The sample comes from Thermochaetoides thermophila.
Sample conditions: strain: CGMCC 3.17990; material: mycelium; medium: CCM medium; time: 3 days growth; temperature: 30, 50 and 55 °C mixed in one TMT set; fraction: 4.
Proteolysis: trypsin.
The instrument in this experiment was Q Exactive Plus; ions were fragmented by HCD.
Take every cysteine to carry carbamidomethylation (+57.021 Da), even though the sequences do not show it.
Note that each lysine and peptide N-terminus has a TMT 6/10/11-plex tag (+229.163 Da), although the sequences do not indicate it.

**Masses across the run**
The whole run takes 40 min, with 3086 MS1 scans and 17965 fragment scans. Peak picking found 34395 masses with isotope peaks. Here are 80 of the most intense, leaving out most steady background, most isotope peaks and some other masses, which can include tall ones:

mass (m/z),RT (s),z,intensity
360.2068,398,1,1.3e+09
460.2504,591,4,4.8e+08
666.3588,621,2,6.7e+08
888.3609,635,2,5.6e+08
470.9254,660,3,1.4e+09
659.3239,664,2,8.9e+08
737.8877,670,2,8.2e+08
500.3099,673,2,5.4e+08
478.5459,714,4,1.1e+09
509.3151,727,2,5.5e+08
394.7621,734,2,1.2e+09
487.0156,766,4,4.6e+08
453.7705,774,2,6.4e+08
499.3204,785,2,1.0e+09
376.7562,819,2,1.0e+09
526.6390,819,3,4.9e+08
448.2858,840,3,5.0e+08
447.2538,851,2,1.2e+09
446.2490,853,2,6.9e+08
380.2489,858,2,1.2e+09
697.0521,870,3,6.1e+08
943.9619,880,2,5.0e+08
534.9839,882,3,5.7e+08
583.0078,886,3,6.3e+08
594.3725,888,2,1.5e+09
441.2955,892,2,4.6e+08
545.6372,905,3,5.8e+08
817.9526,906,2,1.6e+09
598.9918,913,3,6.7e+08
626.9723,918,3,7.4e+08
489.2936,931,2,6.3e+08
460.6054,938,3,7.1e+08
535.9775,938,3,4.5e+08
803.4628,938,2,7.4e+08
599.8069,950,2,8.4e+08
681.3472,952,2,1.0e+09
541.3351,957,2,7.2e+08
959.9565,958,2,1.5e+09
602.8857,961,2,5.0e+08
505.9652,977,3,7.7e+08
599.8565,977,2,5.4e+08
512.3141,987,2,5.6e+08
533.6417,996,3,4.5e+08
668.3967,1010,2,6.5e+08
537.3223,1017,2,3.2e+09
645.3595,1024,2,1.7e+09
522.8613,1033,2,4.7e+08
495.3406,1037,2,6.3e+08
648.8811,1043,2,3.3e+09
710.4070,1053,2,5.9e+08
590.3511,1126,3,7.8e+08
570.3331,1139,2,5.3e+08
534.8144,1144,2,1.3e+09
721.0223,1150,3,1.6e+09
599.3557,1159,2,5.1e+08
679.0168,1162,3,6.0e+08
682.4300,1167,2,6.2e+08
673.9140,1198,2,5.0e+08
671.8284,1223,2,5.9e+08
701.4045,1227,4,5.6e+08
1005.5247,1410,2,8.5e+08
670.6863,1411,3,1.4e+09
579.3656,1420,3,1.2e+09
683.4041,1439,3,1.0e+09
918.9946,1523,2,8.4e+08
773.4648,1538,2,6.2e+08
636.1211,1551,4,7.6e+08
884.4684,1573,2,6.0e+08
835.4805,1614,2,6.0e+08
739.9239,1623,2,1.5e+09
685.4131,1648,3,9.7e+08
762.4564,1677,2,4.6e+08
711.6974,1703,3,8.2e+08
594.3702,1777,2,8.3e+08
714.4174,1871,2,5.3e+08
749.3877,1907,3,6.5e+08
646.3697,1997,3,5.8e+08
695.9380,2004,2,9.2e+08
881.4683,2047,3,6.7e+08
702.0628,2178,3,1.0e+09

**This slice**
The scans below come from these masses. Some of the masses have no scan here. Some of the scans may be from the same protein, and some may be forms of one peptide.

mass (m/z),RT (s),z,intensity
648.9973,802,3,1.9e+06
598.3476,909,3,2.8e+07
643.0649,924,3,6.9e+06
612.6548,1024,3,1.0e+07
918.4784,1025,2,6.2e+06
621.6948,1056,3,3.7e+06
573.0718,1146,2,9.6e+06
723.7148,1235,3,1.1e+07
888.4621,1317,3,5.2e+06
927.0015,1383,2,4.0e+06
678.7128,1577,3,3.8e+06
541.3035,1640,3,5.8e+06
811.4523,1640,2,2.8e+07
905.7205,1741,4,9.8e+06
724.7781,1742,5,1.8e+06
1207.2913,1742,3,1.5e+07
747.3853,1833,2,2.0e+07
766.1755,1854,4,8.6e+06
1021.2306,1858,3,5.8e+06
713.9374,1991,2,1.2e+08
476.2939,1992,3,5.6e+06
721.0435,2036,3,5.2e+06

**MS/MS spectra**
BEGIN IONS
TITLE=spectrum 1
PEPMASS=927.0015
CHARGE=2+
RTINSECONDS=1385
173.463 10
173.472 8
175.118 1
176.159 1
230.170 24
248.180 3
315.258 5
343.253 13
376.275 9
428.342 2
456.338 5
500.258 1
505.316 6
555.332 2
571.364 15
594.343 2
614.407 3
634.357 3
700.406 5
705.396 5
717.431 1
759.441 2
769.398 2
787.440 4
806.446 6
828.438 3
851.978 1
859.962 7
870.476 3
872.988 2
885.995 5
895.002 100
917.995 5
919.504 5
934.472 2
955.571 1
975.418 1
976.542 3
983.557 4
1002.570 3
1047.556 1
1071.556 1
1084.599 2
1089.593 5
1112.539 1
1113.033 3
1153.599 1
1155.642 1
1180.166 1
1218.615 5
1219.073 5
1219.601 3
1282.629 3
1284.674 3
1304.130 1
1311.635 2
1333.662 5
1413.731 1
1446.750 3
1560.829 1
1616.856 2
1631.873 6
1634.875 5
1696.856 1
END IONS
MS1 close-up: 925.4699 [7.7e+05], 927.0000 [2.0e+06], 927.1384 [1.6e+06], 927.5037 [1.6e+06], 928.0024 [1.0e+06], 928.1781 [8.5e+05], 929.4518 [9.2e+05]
Interpreted peaks: 230.170 tag ion; 315.258 a1+; 343.253 b1+; 376.275 y1+; 428.342 a2+; 456.338 b2+; 505.316 y2+; 571.364 b3+; 634.357 y3+; 700.406 b4+; 705.396 y4+; 759.441 a5+; 787.440 b5+; 806.446 y5+; 870.476 b6-CH4SO+; 895.002 precursor-CH4SO++; 917.995 precursor-H2O++; 934.472 b6+; 983.557 b7-CH4SO+; 1002.570 y7-CH4SO+; 1047.556 b7+; 1084.599 b8-CH4SO+; 1089.593 y8-CH4SO+; 1153.599 y8+; 1155.642 b9-CH4SO+; 1282.629 y9+; 1333.662 y10-CH4SO+; 1413.731 b11-CH4SO+; 1446.750 y11-CH4SO+
Match: LIDESM(ox)LTAEEK
Match confidence: very high
Source protein: Probable Xaa-Pro aminopeptidase P (CTHT_0022480, G0S4E0, Chaetomium thermophilum)

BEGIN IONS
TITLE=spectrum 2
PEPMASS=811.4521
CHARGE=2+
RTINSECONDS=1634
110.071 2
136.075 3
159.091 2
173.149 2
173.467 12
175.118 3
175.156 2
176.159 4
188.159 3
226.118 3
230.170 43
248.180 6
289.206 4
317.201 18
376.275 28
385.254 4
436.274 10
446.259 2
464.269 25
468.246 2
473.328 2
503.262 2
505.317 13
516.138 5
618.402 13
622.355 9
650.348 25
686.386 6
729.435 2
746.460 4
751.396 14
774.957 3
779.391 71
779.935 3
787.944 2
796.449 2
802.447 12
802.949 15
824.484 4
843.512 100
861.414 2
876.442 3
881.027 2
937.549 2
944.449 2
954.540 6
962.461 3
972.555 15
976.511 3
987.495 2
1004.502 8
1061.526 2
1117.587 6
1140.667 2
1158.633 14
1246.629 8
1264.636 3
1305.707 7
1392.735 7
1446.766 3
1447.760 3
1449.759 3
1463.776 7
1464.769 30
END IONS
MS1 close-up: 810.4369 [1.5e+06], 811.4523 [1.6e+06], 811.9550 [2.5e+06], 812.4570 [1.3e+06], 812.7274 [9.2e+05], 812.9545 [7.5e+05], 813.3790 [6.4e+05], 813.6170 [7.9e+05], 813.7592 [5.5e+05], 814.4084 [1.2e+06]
Interpreted peaks: 159.091 imm(W); 226.118 int(PQ); 230.170 tag ion; 289.206 a1+; 317.201 b1+; 376.275 y1+; 436.274 a2+; 446.259 b2-H2O+; 464.269 b2+; 468.246 int(EPQL); 505.317 y2+; 618.402 y3+; 622.355 a3+; 650.348 b3+; 729.435 y4-NH3+; 746.460 y4+; 751.396 a4+; 779.391 b4+; 802.447 precursor-H2O++; 802.949 precursor-H2O++ isotope; 843.512 y5+; 876.442 b5+; 954.540 y6-H2O+; 972.555 y6+; 976.511 a6+; 1004.502 b6+; 1117.587 b7+; 1158.633 y7+; 1246.629 b8+; 1305.707 y8+
Match: SFWEPQLEK
Match confidence: very high
Source protein: Uncharacterized protein (CTHT_0003820, G0RZQ7, Chaetomium thermophilum)

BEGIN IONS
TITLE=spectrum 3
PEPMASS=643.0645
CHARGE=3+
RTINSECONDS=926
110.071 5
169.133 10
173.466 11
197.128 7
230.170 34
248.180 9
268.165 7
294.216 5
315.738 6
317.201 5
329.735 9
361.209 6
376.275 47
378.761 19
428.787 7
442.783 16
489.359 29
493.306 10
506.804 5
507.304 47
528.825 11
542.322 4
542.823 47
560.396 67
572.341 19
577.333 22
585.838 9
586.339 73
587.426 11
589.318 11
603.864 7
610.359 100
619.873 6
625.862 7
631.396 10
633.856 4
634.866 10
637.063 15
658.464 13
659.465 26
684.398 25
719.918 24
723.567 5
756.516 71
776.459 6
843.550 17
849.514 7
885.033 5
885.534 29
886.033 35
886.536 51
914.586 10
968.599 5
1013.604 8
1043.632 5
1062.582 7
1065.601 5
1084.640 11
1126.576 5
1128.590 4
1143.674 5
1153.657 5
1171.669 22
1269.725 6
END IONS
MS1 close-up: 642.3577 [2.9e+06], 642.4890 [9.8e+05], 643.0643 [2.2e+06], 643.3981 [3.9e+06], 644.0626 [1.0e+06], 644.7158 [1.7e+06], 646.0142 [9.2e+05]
Interpreted peaks: 169.133 int(PV-CO); 197.128 int(PV); 230.170 tag ion; 268.165 int(PVA); 294.216 b1++; 329.735 b2++; 376.275 y1+; 378.761 y5++; 442.783 b4++; 489.359 y2+; 507.304 b5++; 542.823 b6++; 560.396 y3+; 577.333 b7-H2O++; 586.339 b7++; 587.426 b1+; 625.862 b8-H2O++; 634.866 b8++; 637.063 precursor-H2O+++; 658.464 b2+; 659.465 y4+; 684.398 b9++; 719.918 b10++; 756.516 y5+; 776.459 b11++; 843.550 y6+; 914.586 y7+; 1013.604 b5+; 1043.632 y8+; 1084.640 b6+; 1143.674 a7+; 1153.657 b7-H2O+; 1171.669 b7+; 1269.725 y10+
Match: KAPEEASPVAIK
Match confidence: very high
Source protein: Putative RNA-binding protein (CTHT_0013570, G0S1H0, Chaetomium thermophilum)

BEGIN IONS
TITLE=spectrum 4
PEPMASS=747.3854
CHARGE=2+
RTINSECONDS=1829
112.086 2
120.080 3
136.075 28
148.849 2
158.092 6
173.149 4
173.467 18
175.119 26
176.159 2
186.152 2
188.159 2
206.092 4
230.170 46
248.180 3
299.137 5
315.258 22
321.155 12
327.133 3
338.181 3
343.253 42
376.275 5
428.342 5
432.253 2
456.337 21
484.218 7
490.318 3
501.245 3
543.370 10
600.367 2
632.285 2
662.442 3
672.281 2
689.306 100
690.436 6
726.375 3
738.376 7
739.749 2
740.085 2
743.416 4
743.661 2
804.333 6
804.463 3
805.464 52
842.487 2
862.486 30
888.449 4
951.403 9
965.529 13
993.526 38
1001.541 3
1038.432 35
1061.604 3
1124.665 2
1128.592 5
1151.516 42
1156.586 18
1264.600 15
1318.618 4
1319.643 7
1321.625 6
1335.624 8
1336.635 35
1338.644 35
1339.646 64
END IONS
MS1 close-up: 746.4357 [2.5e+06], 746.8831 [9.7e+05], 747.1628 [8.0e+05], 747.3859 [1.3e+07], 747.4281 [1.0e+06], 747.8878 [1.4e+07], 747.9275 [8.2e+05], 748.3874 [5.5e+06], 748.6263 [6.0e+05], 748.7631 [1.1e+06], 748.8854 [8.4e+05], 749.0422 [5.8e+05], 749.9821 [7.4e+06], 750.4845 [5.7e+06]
Interpreted peaks: 112.086 imm(R-NH3); 120.080 imm(F); 136.075 imm(Y); 158.092 y1-NH3+; 175.119 y1+; 230.170 tag ion; 299.137 int(YY-CO); 315.258 a1+; 321.155 y2-NH3+; 327.133 int(YY); 338.181 y2+; 343.253 b1+; 428.342 a2+; 456.337 b2+; 484.218 y3-NH3+; 501.245 y3+; 543.370 b3+; 632.285 y4+; 662.442 a4+; 672.281 y5-NH3+; 689.306 y5+; 690.436 b4+; 738.376 precursor-H2O++; 804.333 y6+; 805.464 b5+; 862.486 b6+; 951.403 y7+; 965.529 a7+; 993.526 b7+; 1038.432 y8+; 1128.592 a8+; 1151.516 y9+; 1156.586 b8+; 1319.643 b9+
Match: LISFDGMYYR
Match confidence: very high
Source protein: Putative bifunctional purine biosynthetic protein (CTHT_0070180, G0SHI9, Chaetomium thermophilum)

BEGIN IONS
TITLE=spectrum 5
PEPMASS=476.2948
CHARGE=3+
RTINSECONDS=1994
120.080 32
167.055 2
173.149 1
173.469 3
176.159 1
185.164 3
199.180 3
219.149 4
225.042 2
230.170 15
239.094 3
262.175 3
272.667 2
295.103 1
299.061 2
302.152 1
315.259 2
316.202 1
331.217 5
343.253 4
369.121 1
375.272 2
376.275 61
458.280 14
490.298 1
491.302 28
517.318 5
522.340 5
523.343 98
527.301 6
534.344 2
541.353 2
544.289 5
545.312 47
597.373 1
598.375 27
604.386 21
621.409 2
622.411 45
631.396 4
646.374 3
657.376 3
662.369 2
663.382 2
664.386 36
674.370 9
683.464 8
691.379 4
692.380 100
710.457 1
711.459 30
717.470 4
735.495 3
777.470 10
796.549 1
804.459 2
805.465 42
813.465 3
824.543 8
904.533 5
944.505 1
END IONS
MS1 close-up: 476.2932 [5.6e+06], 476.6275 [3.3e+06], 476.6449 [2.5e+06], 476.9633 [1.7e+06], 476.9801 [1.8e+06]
Interpreted peaks: 120.080 imm(F); 230.170 tag ion; 262.175 y2++; 315.259 a1+; 343.253 b1+; 376.275 y1+; 458.280 b2+; 517.318 a3+; 523.343 y2+; 527.301 b3-H2O+; 545.312 b3+; 622.411 y3+; 664.386 a4+; 674.370 b4-H2O+; 692.380 b4+; 735.495 y4+; 777.470 a5+; 805.465 b5+; 904.533 b6+
Match: IDSFIVFK
Match confidence: very high
Source protein: Putative heat shock protein (CTHT_0058070, G0SCQ6, Chaetomium thermophilum)
Likely also present: TPLGLLLDK, charge 3, m/z 476.64; its peaks: 491.302 y2+; 541.353 b3+; 598.375 b4+; 604.386 y3+; 711.459 b5+; 717.470 y4+; 824.543 b6+

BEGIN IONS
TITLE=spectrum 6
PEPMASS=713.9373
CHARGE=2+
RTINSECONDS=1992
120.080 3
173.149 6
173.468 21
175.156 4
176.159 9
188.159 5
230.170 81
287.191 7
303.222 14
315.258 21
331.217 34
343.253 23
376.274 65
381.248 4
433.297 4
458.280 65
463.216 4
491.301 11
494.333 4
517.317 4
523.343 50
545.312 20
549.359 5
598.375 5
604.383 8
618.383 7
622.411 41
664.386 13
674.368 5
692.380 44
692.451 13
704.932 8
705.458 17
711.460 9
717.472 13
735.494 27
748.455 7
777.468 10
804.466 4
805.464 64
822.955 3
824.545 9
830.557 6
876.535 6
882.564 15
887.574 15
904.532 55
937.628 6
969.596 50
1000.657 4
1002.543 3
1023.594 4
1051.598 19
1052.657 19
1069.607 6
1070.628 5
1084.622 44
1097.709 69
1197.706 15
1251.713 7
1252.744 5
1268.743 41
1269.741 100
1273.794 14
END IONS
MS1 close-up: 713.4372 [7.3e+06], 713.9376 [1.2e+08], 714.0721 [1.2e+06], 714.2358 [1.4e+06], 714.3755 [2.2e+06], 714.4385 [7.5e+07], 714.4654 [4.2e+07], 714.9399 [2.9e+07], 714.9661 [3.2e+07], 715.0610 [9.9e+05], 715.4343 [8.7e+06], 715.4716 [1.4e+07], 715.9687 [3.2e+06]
Same neutral mass as scan 5, in a different charge state and at about the same time. Shared peaks include that scan's b3+, b4+, b5+, b6+, y1+, y2+, y3+ and y4+.
Interpreted peaks: 120.080 imm(F); 230.170 tag ion; 315.258 a1+; 343.253 b1+; 376.274 y1+; 458.280 b2+; 463.216 int(DSFI); 517.317 a3+; 523.343 y2+; 545.312 b3+; 622.411 y3+; 664.386 a4+; 674.368 b4-H2O+; 692.380 b4+; 704.932 precursor-H2O++; 735.494 y4+; 777.468 a5+; 805.464 b5+; 876.535 a6+; 882.564 y5+; 904.532 b6+; 969.596 y6+; 1051.598 b7+; 1084.622 y7+
Match: IDSFIVFK
Match confidence: very high
Source protein: Putative heat shock protein (CTHT_0058070, G0SCQ6, Chaetomium thermophilum)
Likely also present: TPLGLLLDK, charge 2, m/z 714.46; its peaks: 491.301 y2+; 598.375 b4+; 604.383 y3+; 711.460 b5+; 717.472 y4+; 824.545 b6+; 830.557 y5+; 887.574 y6+; 937.628 b7+; 1000.657 y7+; 1052.657 b8+; 1097.709 y8+

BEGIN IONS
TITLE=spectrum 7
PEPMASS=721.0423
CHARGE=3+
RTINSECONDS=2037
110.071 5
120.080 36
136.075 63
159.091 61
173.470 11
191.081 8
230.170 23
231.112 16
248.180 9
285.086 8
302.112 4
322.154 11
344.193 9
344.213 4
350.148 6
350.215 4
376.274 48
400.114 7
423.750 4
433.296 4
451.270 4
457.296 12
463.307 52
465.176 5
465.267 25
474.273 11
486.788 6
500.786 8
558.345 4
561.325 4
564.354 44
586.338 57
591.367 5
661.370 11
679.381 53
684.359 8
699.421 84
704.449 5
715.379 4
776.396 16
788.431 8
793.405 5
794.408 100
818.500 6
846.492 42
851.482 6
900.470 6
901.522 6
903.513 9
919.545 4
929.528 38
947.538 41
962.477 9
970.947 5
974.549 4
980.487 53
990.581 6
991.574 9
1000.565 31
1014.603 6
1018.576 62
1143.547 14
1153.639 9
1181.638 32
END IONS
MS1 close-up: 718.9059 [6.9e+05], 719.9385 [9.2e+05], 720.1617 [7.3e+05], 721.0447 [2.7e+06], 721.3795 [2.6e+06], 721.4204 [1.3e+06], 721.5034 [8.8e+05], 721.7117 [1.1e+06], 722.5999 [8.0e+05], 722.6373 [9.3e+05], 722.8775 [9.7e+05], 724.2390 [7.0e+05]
Interpreted peaks: 120.080 imm(F); 136.075 imm(Y); 159.091 imm(W); 230.170 tag ion; 302.112 int(WD); 322.154 int(YW-CO); 344.213 b1+; 350.148 int(YW); 376.274 y1+; 457.296 b2+; 463.307 y2+; 465.176 int(YWD); 558.345 a3+; 564.354 y3+; 586.338 b3+; 661.370 y4-H2O+; 679.381 y4+; 699.421 b4+; 776.396 y5-H2O+; 794.408 y5+; 818.500 a5+; 846.492 b5+; 919.545 a6+; 929.528 b6-H2O+; 947.538 b6+; 962.477 y6-H2O+; 980.487 y6+; 990.581 a7+; 1000.565 b7-H2O+; 1018.576 b7+; 1143.547 y7+; 1153.639 a8+; 1181.638 b8+
Match: NLELFTAYWDDTSK
Match confidence: very high
Source protein: Uncharacterized protein (CTHT_0048650, G0SB26, Chaetomium thermophilum)

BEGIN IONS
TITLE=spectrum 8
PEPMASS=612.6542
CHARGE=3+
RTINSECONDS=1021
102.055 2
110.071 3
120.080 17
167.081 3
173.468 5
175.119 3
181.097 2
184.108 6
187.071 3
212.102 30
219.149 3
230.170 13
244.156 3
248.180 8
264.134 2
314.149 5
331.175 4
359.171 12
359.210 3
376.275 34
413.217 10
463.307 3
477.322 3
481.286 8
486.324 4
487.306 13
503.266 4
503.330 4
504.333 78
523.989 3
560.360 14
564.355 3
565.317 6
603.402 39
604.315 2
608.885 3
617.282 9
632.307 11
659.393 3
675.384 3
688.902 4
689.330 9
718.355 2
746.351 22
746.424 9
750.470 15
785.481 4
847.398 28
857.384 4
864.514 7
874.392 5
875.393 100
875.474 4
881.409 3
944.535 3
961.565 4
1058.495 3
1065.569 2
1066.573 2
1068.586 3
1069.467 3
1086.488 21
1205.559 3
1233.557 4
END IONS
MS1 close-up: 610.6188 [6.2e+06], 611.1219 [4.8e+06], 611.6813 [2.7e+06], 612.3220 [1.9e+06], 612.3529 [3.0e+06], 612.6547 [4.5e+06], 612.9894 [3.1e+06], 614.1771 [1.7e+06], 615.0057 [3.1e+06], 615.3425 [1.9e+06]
Interpreted peaks: 102.055 imm(E); 120.080 imm(F); 184.108 int(PN-CO); 187.071 int(EG); 212.102 int(PN); 230.170 tag ion; 244.156 y2-NH3++; 359.171 int(PNF); 359.210 b1+; 376.275 y1+; 481.286 y6++; 486.324 y2-H2O+; 487.306 y2-NH3+; 503.266 b3+; 504.333 y2+; 565.317 y8-H2O++; 603.402 y3+; 604.315 a4+; 632.307 b4+; 689.330 b5+; 718.355 a6+; 746.351 b6+; 750.470 y4+; 847.398 a7+; 857.384 b7-H2O+; 864.514 y5+; 875.393 b7+; 944.535 y6-NH3+; 961.565 y6+; 1058.495 a9+; 1069.467 b9-NH3+; 1086.488 b9+; 1205.559 a10+; 1233.557 b10+
Match: EGSEGGEPNFVQK
Match confidence: very high
Source protein: aspartyl aminopeptidase (CTHT_0070450, G0SHL4, Chaetomium thermophilum)

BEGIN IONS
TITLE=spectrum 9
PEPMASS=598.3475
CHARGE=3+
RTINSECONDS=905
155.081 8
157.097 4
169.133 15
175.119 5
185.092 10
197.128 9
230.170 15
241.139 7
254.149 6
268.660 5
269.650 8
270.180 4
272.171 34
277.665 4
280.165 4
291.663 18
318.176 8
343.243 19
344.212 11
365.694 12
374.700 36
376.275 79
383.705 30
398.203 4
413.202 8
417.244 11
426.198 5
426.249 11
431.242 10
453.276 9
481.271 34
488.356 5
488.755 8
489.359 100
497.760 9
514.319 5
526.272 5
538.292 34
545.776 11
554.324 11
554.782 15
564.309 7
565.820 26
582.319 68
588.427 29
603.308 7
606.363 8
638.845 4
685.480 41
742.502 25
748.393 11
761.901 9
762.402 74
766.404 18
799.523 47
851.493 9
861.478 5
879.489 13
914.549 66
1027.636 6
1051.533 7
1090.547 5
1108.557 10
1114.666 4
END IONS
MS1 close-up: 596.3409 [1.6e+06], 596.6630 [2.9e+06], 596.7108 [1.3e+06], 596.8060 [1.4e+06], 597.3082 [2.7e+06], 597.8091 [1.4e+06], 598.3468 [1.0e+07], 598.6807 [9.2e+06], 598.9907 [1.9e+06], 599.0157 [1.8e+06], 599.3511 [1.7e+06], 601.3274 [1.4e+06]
Interpreted peaks: 155.081 int(GP); 157.097 int(PS-CO); 169.133 int(PV-CO); 185.092 int(PS); 197.128 int(PV); 230.170 tag ion; 241.139 b2++; 254.149 int(GPV); 291.663 b3++; 343.243 y4++; 344.212 b1+; 374.700 b5-H2O++; 376.275 y1+; 383.705 b5++; 413.202 int(PSIN(deam)); 431.242 b6-H2O++; 453.276 a2+; 481.271 b2+; 488.755 b7-H2O++; 489.359 y2+; 497.760 b7++; 514.319 y8++; 526.272 b8++; 545.776 b9-H2O++; 554.324 a3+; 554.782 b9++; 564.309 b3-H2O+; 582.319 b3+; 588.427 y3+; 603.308 b10++; 606.363 y10++; 685.480 y4+; 742.502 y5+; 748.393 b5-H2O+; 766.404 b5+; 799.523 y6+; 851.493 a6+; 861.478 b6-H2O+; 879.489 b6+; 914.549 y7+; 1027.636 y8+; 1051.533 b8+; 1090.547 b9-H2O+; 1108.557 b9+; 1114.666 y9+
Match: NHTPSIN(deam)GGPVIK
Match confidence: very high
Source protein: aspartyl aminopeptidase (CTHT_0070450, G0SHL4, Chaetomium thermophilum)

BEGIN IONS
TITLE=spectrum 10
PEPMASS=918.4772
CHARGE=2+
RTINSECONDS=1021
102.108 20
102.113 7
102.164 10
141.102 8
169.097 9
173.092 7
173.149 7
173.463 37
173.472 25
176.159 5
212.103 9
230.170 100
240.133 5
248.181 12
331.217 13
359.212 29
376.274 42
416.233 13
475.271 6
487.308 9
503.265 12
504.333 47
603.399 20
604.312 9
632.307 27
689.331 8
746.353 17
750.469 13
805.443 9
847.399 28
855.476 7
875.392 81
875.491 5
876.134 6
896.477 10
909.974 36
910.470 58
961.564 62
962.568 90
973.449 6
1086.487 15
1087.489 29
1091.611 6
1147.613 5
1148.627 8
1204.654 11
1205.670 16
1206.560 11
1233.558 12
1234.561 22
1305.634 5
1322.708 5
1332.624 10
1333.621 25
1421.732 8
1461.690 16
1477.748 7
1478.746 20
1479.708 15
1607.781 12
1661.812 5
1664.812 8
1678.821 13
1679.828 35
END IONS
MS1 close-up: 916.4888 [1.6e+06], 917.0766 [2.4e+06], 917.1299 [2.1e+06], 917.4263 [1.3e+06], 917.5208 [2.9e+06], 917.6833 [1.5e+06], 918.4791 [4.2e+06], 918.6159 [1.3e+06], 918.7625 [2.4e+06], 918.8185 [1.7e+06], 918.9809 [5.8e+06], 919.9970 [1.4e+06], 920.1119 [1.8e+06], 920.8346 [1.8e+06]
The same neutral mass as scan 8, at another charge and at about the same time. The peaks in common include scan 8's b7+, b9+, b10+, y1+, y2+, y3+, y4+ and y6+.
Interpreted peaks: 230.170 tag ion; 331.217 a1+; 359.212 b1+; 376.274 y1+; 416.233 b2+; 475.271 a3+; 487.308 y2-NH3+; 503.265 b3+; 504.333 y2+; 603.399 y3+; 604.312 a4+; 632.307 b4+; 689.331 b5+; 746.353 b6+; 750.469 y4+; 847.399 a7+; 875.392 b7+; 961.564 y6+; 1086.487 b9+; 1204.654 y9+; 1233.558 b10+; 1332.624 b11+; 1477.748 y12+
Match: EGSEGGEPNFVQK
Match confidence: very high
Source protein: aspartyl aminopeptidase (CTHT_0070450, G0SHL4, Chaetomium thermophilum)

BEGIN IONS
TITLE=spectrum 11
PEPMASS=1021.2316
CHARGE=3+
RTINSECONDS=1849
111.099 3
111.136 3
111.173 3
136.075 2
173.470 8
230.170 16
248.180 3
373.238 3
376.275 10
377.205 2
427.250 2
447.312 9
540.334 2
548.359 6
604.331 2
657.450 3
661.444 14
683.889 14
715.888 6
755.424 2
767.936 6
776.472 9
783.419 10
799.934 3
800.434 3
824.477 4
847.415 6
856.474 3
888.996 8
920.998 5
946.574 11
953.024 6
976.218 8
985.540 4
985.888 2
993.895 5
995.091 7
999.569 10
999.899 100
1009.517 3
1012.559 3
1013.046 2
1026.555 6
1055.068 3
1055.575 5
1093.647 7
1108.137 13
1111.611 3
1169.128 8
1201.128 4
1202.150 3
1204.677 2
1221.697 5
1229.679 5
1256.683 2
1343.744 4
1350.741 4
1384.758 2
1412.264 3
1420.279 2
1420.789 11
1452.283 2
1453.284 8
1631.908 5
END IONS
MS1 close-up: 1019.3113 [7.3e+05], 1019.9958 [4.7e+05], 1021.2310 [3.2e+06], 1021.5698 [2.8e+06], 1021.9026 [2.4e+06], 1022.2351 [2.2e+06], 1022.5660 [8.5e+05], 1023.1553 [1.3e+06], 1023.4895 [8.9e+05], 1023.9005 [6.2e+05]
Interpreted peaks: 230.170 tag ion; 376.275 y1+; 377.205 b1+; 427.250 b2-CH4SO+; 447.312 y2+; 540.334 b3-CH4SO+; 548.359 y3+; 604.331 b3+; 661.444 y4+; 715.888 b9++; 767.936 y12++; 776.472 y5+; 783.419 b6-CH4SO+; 799.934 b11++; 800.434 b11++ isotope; 847.415 b6+; 856.474 b12++; 920.998 b13++; 946.574 y7+; 995.091 y14++; 999.899 precursor-CH4SO+++; 1009.517 b8-CH4SO+; 1093.647 y8+; 1108.137 y16++; 1201.128 b18++; 1204.677 y9-NH3+; 1221.697 y9+; 1229.679 y19++; 1350.741 y10+; 1631.908 y13+
Match: M(ox)NLGGEPEKPALEQFGIDLTAK
Match confidence: very high
Source protein: Putative heat shock protein (CTHT_0058070, G0SCQ6, Chaetomium thermophilum)

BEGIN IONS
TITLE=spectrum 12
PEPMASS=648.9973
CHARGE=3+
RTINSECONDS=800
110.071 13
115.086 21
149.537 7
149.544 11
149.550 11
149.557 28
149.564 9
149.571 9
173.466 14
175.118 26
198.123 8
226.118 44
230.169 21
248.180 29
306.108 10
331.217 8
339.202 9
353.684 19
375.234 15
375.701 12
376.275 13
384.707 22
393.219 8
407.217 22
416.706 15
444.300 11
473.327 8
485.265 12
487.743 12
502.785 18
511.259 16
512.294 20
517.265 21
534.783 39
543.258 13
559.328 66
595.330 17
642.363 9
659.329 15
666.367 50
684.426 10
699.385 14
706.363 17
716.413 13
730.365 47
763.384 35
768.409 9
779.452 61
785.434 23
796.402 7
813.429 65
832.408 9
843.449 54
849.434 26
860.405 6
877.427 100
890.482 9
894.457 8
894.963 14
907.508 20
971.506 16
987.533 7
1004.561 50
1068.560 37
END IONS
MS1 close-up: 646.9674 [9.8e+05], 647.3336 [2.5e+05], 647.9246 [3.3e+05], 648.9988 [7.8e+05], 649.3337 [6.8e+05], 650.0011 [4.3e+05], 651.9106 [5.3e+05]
Interpreted peaks: 110.071 imm(H); 175.118 y1+; 230.169 tag ion; 331.217 b1+; 339.202 int(PQL); 375.234 y3+; 444.300 b2+; 502.785 y9-CH4SO++; 512.294 y4+; 534.783 y9++; 559.328 b3+; 595.330 y5-CH4SO+; 642.363 b4-CH4SO+; 659.329 y5+; 666.367 y6-CH4SO+; 699.385 b5-CH4SO+; 706.363 b4+; 730.365 y6+; 763.384 b5+; 779.452 y7-CH4SO+; 813.429 b6-CH4SO+; 843.449 y7+; 849.434 a6+; 860.405 b6-NH3+; 877.427 b6+; 907.508 y8-CH4SO+; 971.506 y8+; 1004.561 y9-CH4SO+; 1068.560 y9+
Match: TLDM(ox)GNPQLAM(ox)HSIR
Match confidence: very high
Source protein: aspartyl aminopeptidase (CTHT_0070450, G0SHL4, Chaetomium thermophilum)

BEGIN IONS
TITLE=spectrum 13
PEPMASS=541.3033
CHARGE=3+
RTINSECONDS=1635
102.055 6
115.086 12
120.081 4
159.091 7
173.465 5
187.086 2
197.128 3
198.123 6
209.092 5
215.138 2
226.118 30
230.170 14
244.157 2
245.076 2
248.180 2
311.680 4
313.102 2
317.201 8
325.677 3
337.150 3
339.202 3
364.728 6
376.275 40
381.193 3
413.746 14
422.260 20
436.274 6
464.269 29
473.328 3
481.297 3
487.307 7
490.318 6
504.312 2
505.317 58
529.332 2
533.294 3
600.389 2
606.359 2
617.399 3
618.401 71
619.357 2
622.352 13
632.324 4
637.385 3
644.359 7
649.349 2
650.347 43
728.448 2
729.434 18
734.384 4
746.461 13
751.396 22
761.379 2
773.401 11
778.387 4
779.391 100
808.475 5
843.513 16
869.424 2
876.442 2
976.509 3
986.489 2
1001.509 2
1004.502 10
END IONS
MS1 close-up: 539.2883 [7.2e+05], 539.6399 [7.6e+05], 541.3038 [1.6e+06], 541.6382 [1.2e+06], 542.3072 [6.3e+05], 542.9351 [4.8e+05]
The same neutral mass as scan 2, at another charge and at about the same time. The peaks in common include that scan's b4+, b5+, b6+, y1+, y2+, y3+, y4+ and y5+.
Interpreted peaks: 102.055 imm(E); 120.081 imm(F); 159.091 imm(W); 198.123 int(PQ-CO); 226.118 int(PQ); 230.170 tag ion; 244.157 y2-H2O++; 317.201 b1+; 339.202 int(PQL); 364.728 y4-H2O++; 376.275 y1+; 413.746 y5-NH3++; 422.260 y5++; 436.274 a2+; 464.269 b2+; 487.307 y2-H2O+; 505.317 y2+; 600.389 y3-H2O+; 618.401 y3+; 622.352 a3+; 650.347 b3+; 728.448 y4-H2O+; 729.434 y4-NH3+; 746.461 y4+; 751.396 a4+; 761.379 b4-H2O+; 779.391 b4+; 843.513 y5+; 876.442 b5+; 976.509 a6+; 986.489 b6-H2O+; 1004.502 b6+
Match: SFWEPQLEK
Match confidence: very high
Source protein: Uncharacterized protein (CTHT_0003820, G0RZQ7, Chaetomium thermophilum)

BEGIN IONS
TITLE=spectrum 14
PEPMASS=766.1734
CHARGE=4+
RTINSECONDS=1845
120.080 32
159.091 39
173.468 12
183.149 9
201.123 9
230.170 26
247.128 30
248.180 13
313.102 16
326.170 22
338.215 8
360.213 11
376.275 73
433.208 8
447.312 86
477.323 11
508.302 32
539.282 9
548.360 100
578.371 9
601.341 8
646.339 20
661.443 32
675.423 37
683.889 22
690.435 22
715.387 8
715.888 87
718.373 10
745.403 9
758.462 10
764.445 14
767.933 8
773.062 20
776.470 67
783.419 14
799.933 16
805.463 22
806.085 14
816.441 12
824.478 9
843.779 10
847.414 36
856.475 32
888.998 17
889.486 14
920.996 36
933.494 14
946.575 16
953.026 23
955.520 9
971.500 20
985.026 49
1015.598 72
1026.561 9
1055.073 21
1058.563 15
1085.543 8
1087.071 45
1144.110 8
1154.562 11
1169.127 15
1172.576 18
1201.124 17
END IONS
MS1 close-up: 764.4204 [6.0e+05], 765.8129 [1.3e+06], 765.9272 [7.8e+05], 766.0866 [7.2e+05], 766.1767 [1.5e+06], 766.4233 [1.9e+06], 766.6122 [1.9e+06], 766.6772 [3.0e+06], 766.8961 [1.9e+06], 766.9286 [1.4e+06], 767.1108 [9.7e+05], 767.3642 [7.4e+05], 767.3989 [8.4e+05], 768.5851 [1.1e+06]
The same neutral mass as scan 11, in a different charge state and at about the same time. Recurring here: that scan's b18++, y1+, y2+, y3+, y4+, y5+, y7+ and y12++.
Interpreted peaks: 120.080 imm(F); 230.170 tag ion; 376.275 y1+; 433.208 int(FGID); 447.312 y2+; 539.282 int(PALEQ); 548.360 y3+; 661.443 y4+; 715.888 b9++; 718.373 b5+; 758.462 y5-H2O+; 767.933 y12++; 776.470 y5+; 783.419 b6-CH4SO+; 799.933 b11++; 847.414 b6+; 856.475 b12++; 920.996 b13++; 946.575 y7+; 985.026 b14++; 1058.563 b15++; 1087.071 b16++; 1201.124 b18++
Match: M(ox)NLGGEPEKPALEQFGIDLTAK
Match confidence: very high
Source protein: Putative heat shock protein (CTHT_0058070, G0SCQ6, Chaetomium thermophilum)

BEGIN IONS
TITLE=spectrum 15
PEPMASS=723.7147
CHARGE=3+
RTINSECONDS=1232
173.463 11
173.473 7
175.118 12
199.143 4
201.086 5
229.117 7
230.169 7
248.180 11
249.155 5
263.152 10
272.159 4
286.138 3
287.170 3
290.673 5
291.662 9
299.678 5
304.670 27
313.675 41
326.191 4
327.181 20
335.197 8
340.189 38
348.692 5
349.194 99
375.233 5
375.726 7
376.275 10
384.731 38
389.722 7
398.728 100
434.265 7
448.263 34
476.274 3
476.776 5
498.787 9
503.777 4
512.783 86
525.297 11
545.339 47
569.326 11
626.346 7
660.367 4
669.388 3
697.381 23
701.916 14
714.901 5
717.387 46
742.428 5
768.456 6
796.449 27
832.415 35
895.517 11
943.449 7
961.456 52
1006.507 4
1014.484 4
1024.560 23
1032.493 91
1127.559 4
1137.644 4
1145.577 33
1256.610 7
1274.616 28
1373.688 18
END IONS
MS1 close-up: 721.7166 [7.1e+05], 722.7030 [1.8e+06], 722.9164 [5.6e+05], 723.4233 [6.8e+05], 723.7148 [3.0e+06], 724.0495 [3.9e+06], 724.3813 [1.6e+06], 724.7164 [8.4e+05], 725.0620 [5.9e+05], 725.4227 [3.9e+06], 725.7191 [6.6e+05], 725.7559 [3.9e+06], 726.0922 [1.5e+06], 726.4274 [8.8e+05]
Interpreted peaks: 175.118 y1+; 199.143 int(VV); 201.086 int(AE); 229.117 int(VE); 230.169 tag ion; 263.152 b3++; 272.159 int(TAV); 286.138 int(DGL); 304.670 b4-H2O++; 313.675 b4++; 340.189 b5-H2O++; 349.194 b5++; 375.233 y3+; 389.722 b6-H2O++; 398.728 b6++; 448.263 b7++; 503.777 b8-H2O++; 512.783 b8++; 525.297 b3+; 545.339 y5+; 569.326 b9++; 626.346 b4+; 660.367 y6+; 669.388 a5+; 697.381 b5+; 717.387 y7+; 768.456 a6+; 796.449 b6+; 832.415 y8+; 895.517 b7+; 943.449 y9-H2O+; 961.456 y9+; 1014.484 y10-H2O+; 1024.560 b8+; 1032.493 y10+; 1127.559 y11-H2O+; 1137.644 b9+; 1145.577 y11+; 1256.610 y12-H2O+; 1274.616 y12+; 1373.688 y13+
Match: TGHTAVVEIAEDGDGLTVR
Match confidence: very high
Source protein: Putative heat shock protein (CTHT_0058070, G0SCQ6, Chaetomium thermophilum)

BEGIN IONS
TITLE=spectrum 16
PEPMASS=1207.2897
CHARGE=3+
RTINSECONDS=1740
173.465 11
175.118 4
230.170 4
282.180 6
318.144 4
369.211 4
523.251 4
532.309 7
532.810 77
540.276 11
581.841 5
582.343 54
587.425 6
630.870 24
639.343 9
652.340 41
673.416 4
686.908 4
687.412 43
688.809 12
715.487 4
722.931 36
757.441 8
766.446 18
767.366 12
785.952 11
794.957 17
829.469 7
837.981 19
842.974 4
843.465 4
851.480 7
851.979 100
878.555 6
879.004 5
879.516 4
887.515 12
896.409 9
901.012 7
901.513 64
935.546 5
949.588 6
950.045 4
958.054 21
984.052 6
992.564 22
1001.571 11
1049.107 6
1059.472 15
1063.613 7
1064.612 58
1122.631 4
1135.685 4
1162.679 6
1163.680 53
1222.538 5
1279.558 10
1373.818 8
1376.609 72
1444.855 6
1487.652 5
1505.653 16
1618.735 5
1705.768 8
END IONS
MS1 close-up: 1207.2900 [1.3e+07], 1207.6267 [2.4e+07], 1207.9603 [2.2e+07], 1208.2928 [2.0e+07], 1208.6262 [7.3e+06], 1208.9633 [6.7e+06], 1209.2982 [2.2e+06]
Interpreted peaks: 175.118 y1+; 230.170 tag ion; 282.180 int(PLA); 318.144 int(PGY); 369.211 int(PLAS); 532.810 b5++; 540.276 int(PLASGN); 582.343 b6++; 587.425 b1+; 630.870 b7++; 652.340 y6+; 687.412 b8++; 688.809 y12++; 715.487 b2+; 722.931 b9++; 757.441 b10-H2O++; 766.446 b10++; 767.366 y7+; 785.952 b11-H2O++; 794.957 b11++; 842.974 b12-H2O++; 843.465 b12-NH3++; 851.979 b12++; 878.555 b3+; 896.409 y8+; 901.513 b13++; 949.588 b4+; 958.054 b14++; 992.564 b15-H2O++; 1001.571 b15++; 1049.107 b16-H2O++; 1059.472 y9+; 1064.612 b5+; 1122.631 b17++; 1135.685 a6+; 1163.680 b6+; 1222.538 y10+; 1279.558 y11+; 1373.818 b8+; 1376.609 y12+; 1444.855 b9+; 1487.652 y13-H2O+; 1505.653 y13+; 1618.735 y14+; 1705.768 y15+
Match: KQYADVPLASGNVLSIEPGYYEDGSYGIR
Match confidence: very high
Source protein: Probable Xaa-Pro aminopeptidase P (CTHT_0022480, G0S4E0, Chaetomium thermophilum)

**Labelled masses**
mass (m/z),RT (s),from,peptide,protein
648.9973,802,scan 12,TLDM(ox)GNPQLAM(ox)HSIR,aspartyl aminopeptidase (G0SHL4)
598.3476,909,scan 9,NHTPSIN(deam)GGPVIK,aspartyl aminopeptidase (G0SHL4)
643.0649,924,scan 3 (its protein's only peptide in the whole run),KAPEEASPVAIK,Putative RNA-binding protein (G0S1H0) (rests on one peptide)
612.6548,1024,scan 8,EGSEGGEPNFVQK,aspartyl aminopeptidase (G0SHL4)
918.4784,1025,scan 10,EGSEGGEPNFVQK,aspartyl aminopeptidase (G0SHL4)
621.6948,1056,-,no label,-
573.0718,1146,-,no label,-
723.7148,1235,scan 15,TGHTAVVEIAEDGDGLTVR,Putative heat shock protein (G0SCQ6)
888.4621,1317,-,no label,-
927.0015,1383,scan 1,LIDESM(ox)LTAEEK,Probable Xaa-Pro aminopeptidase P (G0S4E0)
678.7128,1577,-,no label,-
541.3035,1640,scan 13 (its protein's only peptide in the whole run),SFWEPQLEK,Uncharacterized protein (G0RZQ7) (rests on one peptide)
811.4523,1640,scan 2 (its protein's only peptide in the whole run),SFWEPQLEK,Uncharacterized protein (G0RZQ7) (rests on one peptide)
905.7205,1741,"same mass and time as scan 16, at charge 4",KQYADVPLASGNVLSIEPGYYEDGSYGIR,Probable Xaa-Pro aminopeptidase P (G0S4E0)
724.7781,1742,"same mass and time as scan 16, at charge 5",KQYADVPLASGNVLSIEPGYYEDGSYGIR,Probable Xaa-Pro aminopeptidase P (G0S4E0)
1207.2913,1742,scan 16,KQYADVPLASGNVLSIEPGYYEDGSYGIR,Probable Xaa-Pro aminopeptidase P (G0S4E0)
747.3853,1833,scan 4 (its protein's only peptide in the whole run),LISFDGMYYR,Putative bifunctional purine biosynthetic protein (G0SHI9) (rests on one peptide)
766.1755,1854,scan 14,M(ox)NLGGEPEKPALEQFGIDLTAK,Putative heat shock protein (G0SCQ6)
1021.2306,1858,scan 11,M(ox)NLGGEPEKPALEQFGIDLTAK,Putative heat shock protein (G0SCQ6)
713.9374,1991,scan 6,IDSFIVFK,Putative heat shock protein (G0SCQ6)
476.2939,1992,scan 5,IDSFIVFK,Putative heat shock protein (G0SCQ6)
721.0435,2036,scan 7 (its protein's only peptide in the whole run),NLELFTAYWDDTSK,Uncharacterized protein (G0SB26) (rests on one peptide)

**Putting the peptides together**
- Scans 1 and 16: 2 peptides of Probable Xaa-Pro aminopeptidase P (CTHT_0022480, G0S4E0, Chaetomium thermophilum). These scans cover residues 604-632 and 668-679 of its 714 residues.
- Scans 5, 6, 11, 14 and 15: 3 peptides of Putative heat shock protein (CTHT_0058070, G0SCQ6, Chaetomium thermophilum). These scans cover residues 72-93, 686-693 and 769-787 of its 802 residues.
- Scans 8, 9, 10 and 12: 3 peptides of aspartyl aminopeptidase (CTHT_0070450, G0SHL4, Chaetomium thermophilum). These scans cover residues 135-147, 371-383 and 438-452 of its 484 residues.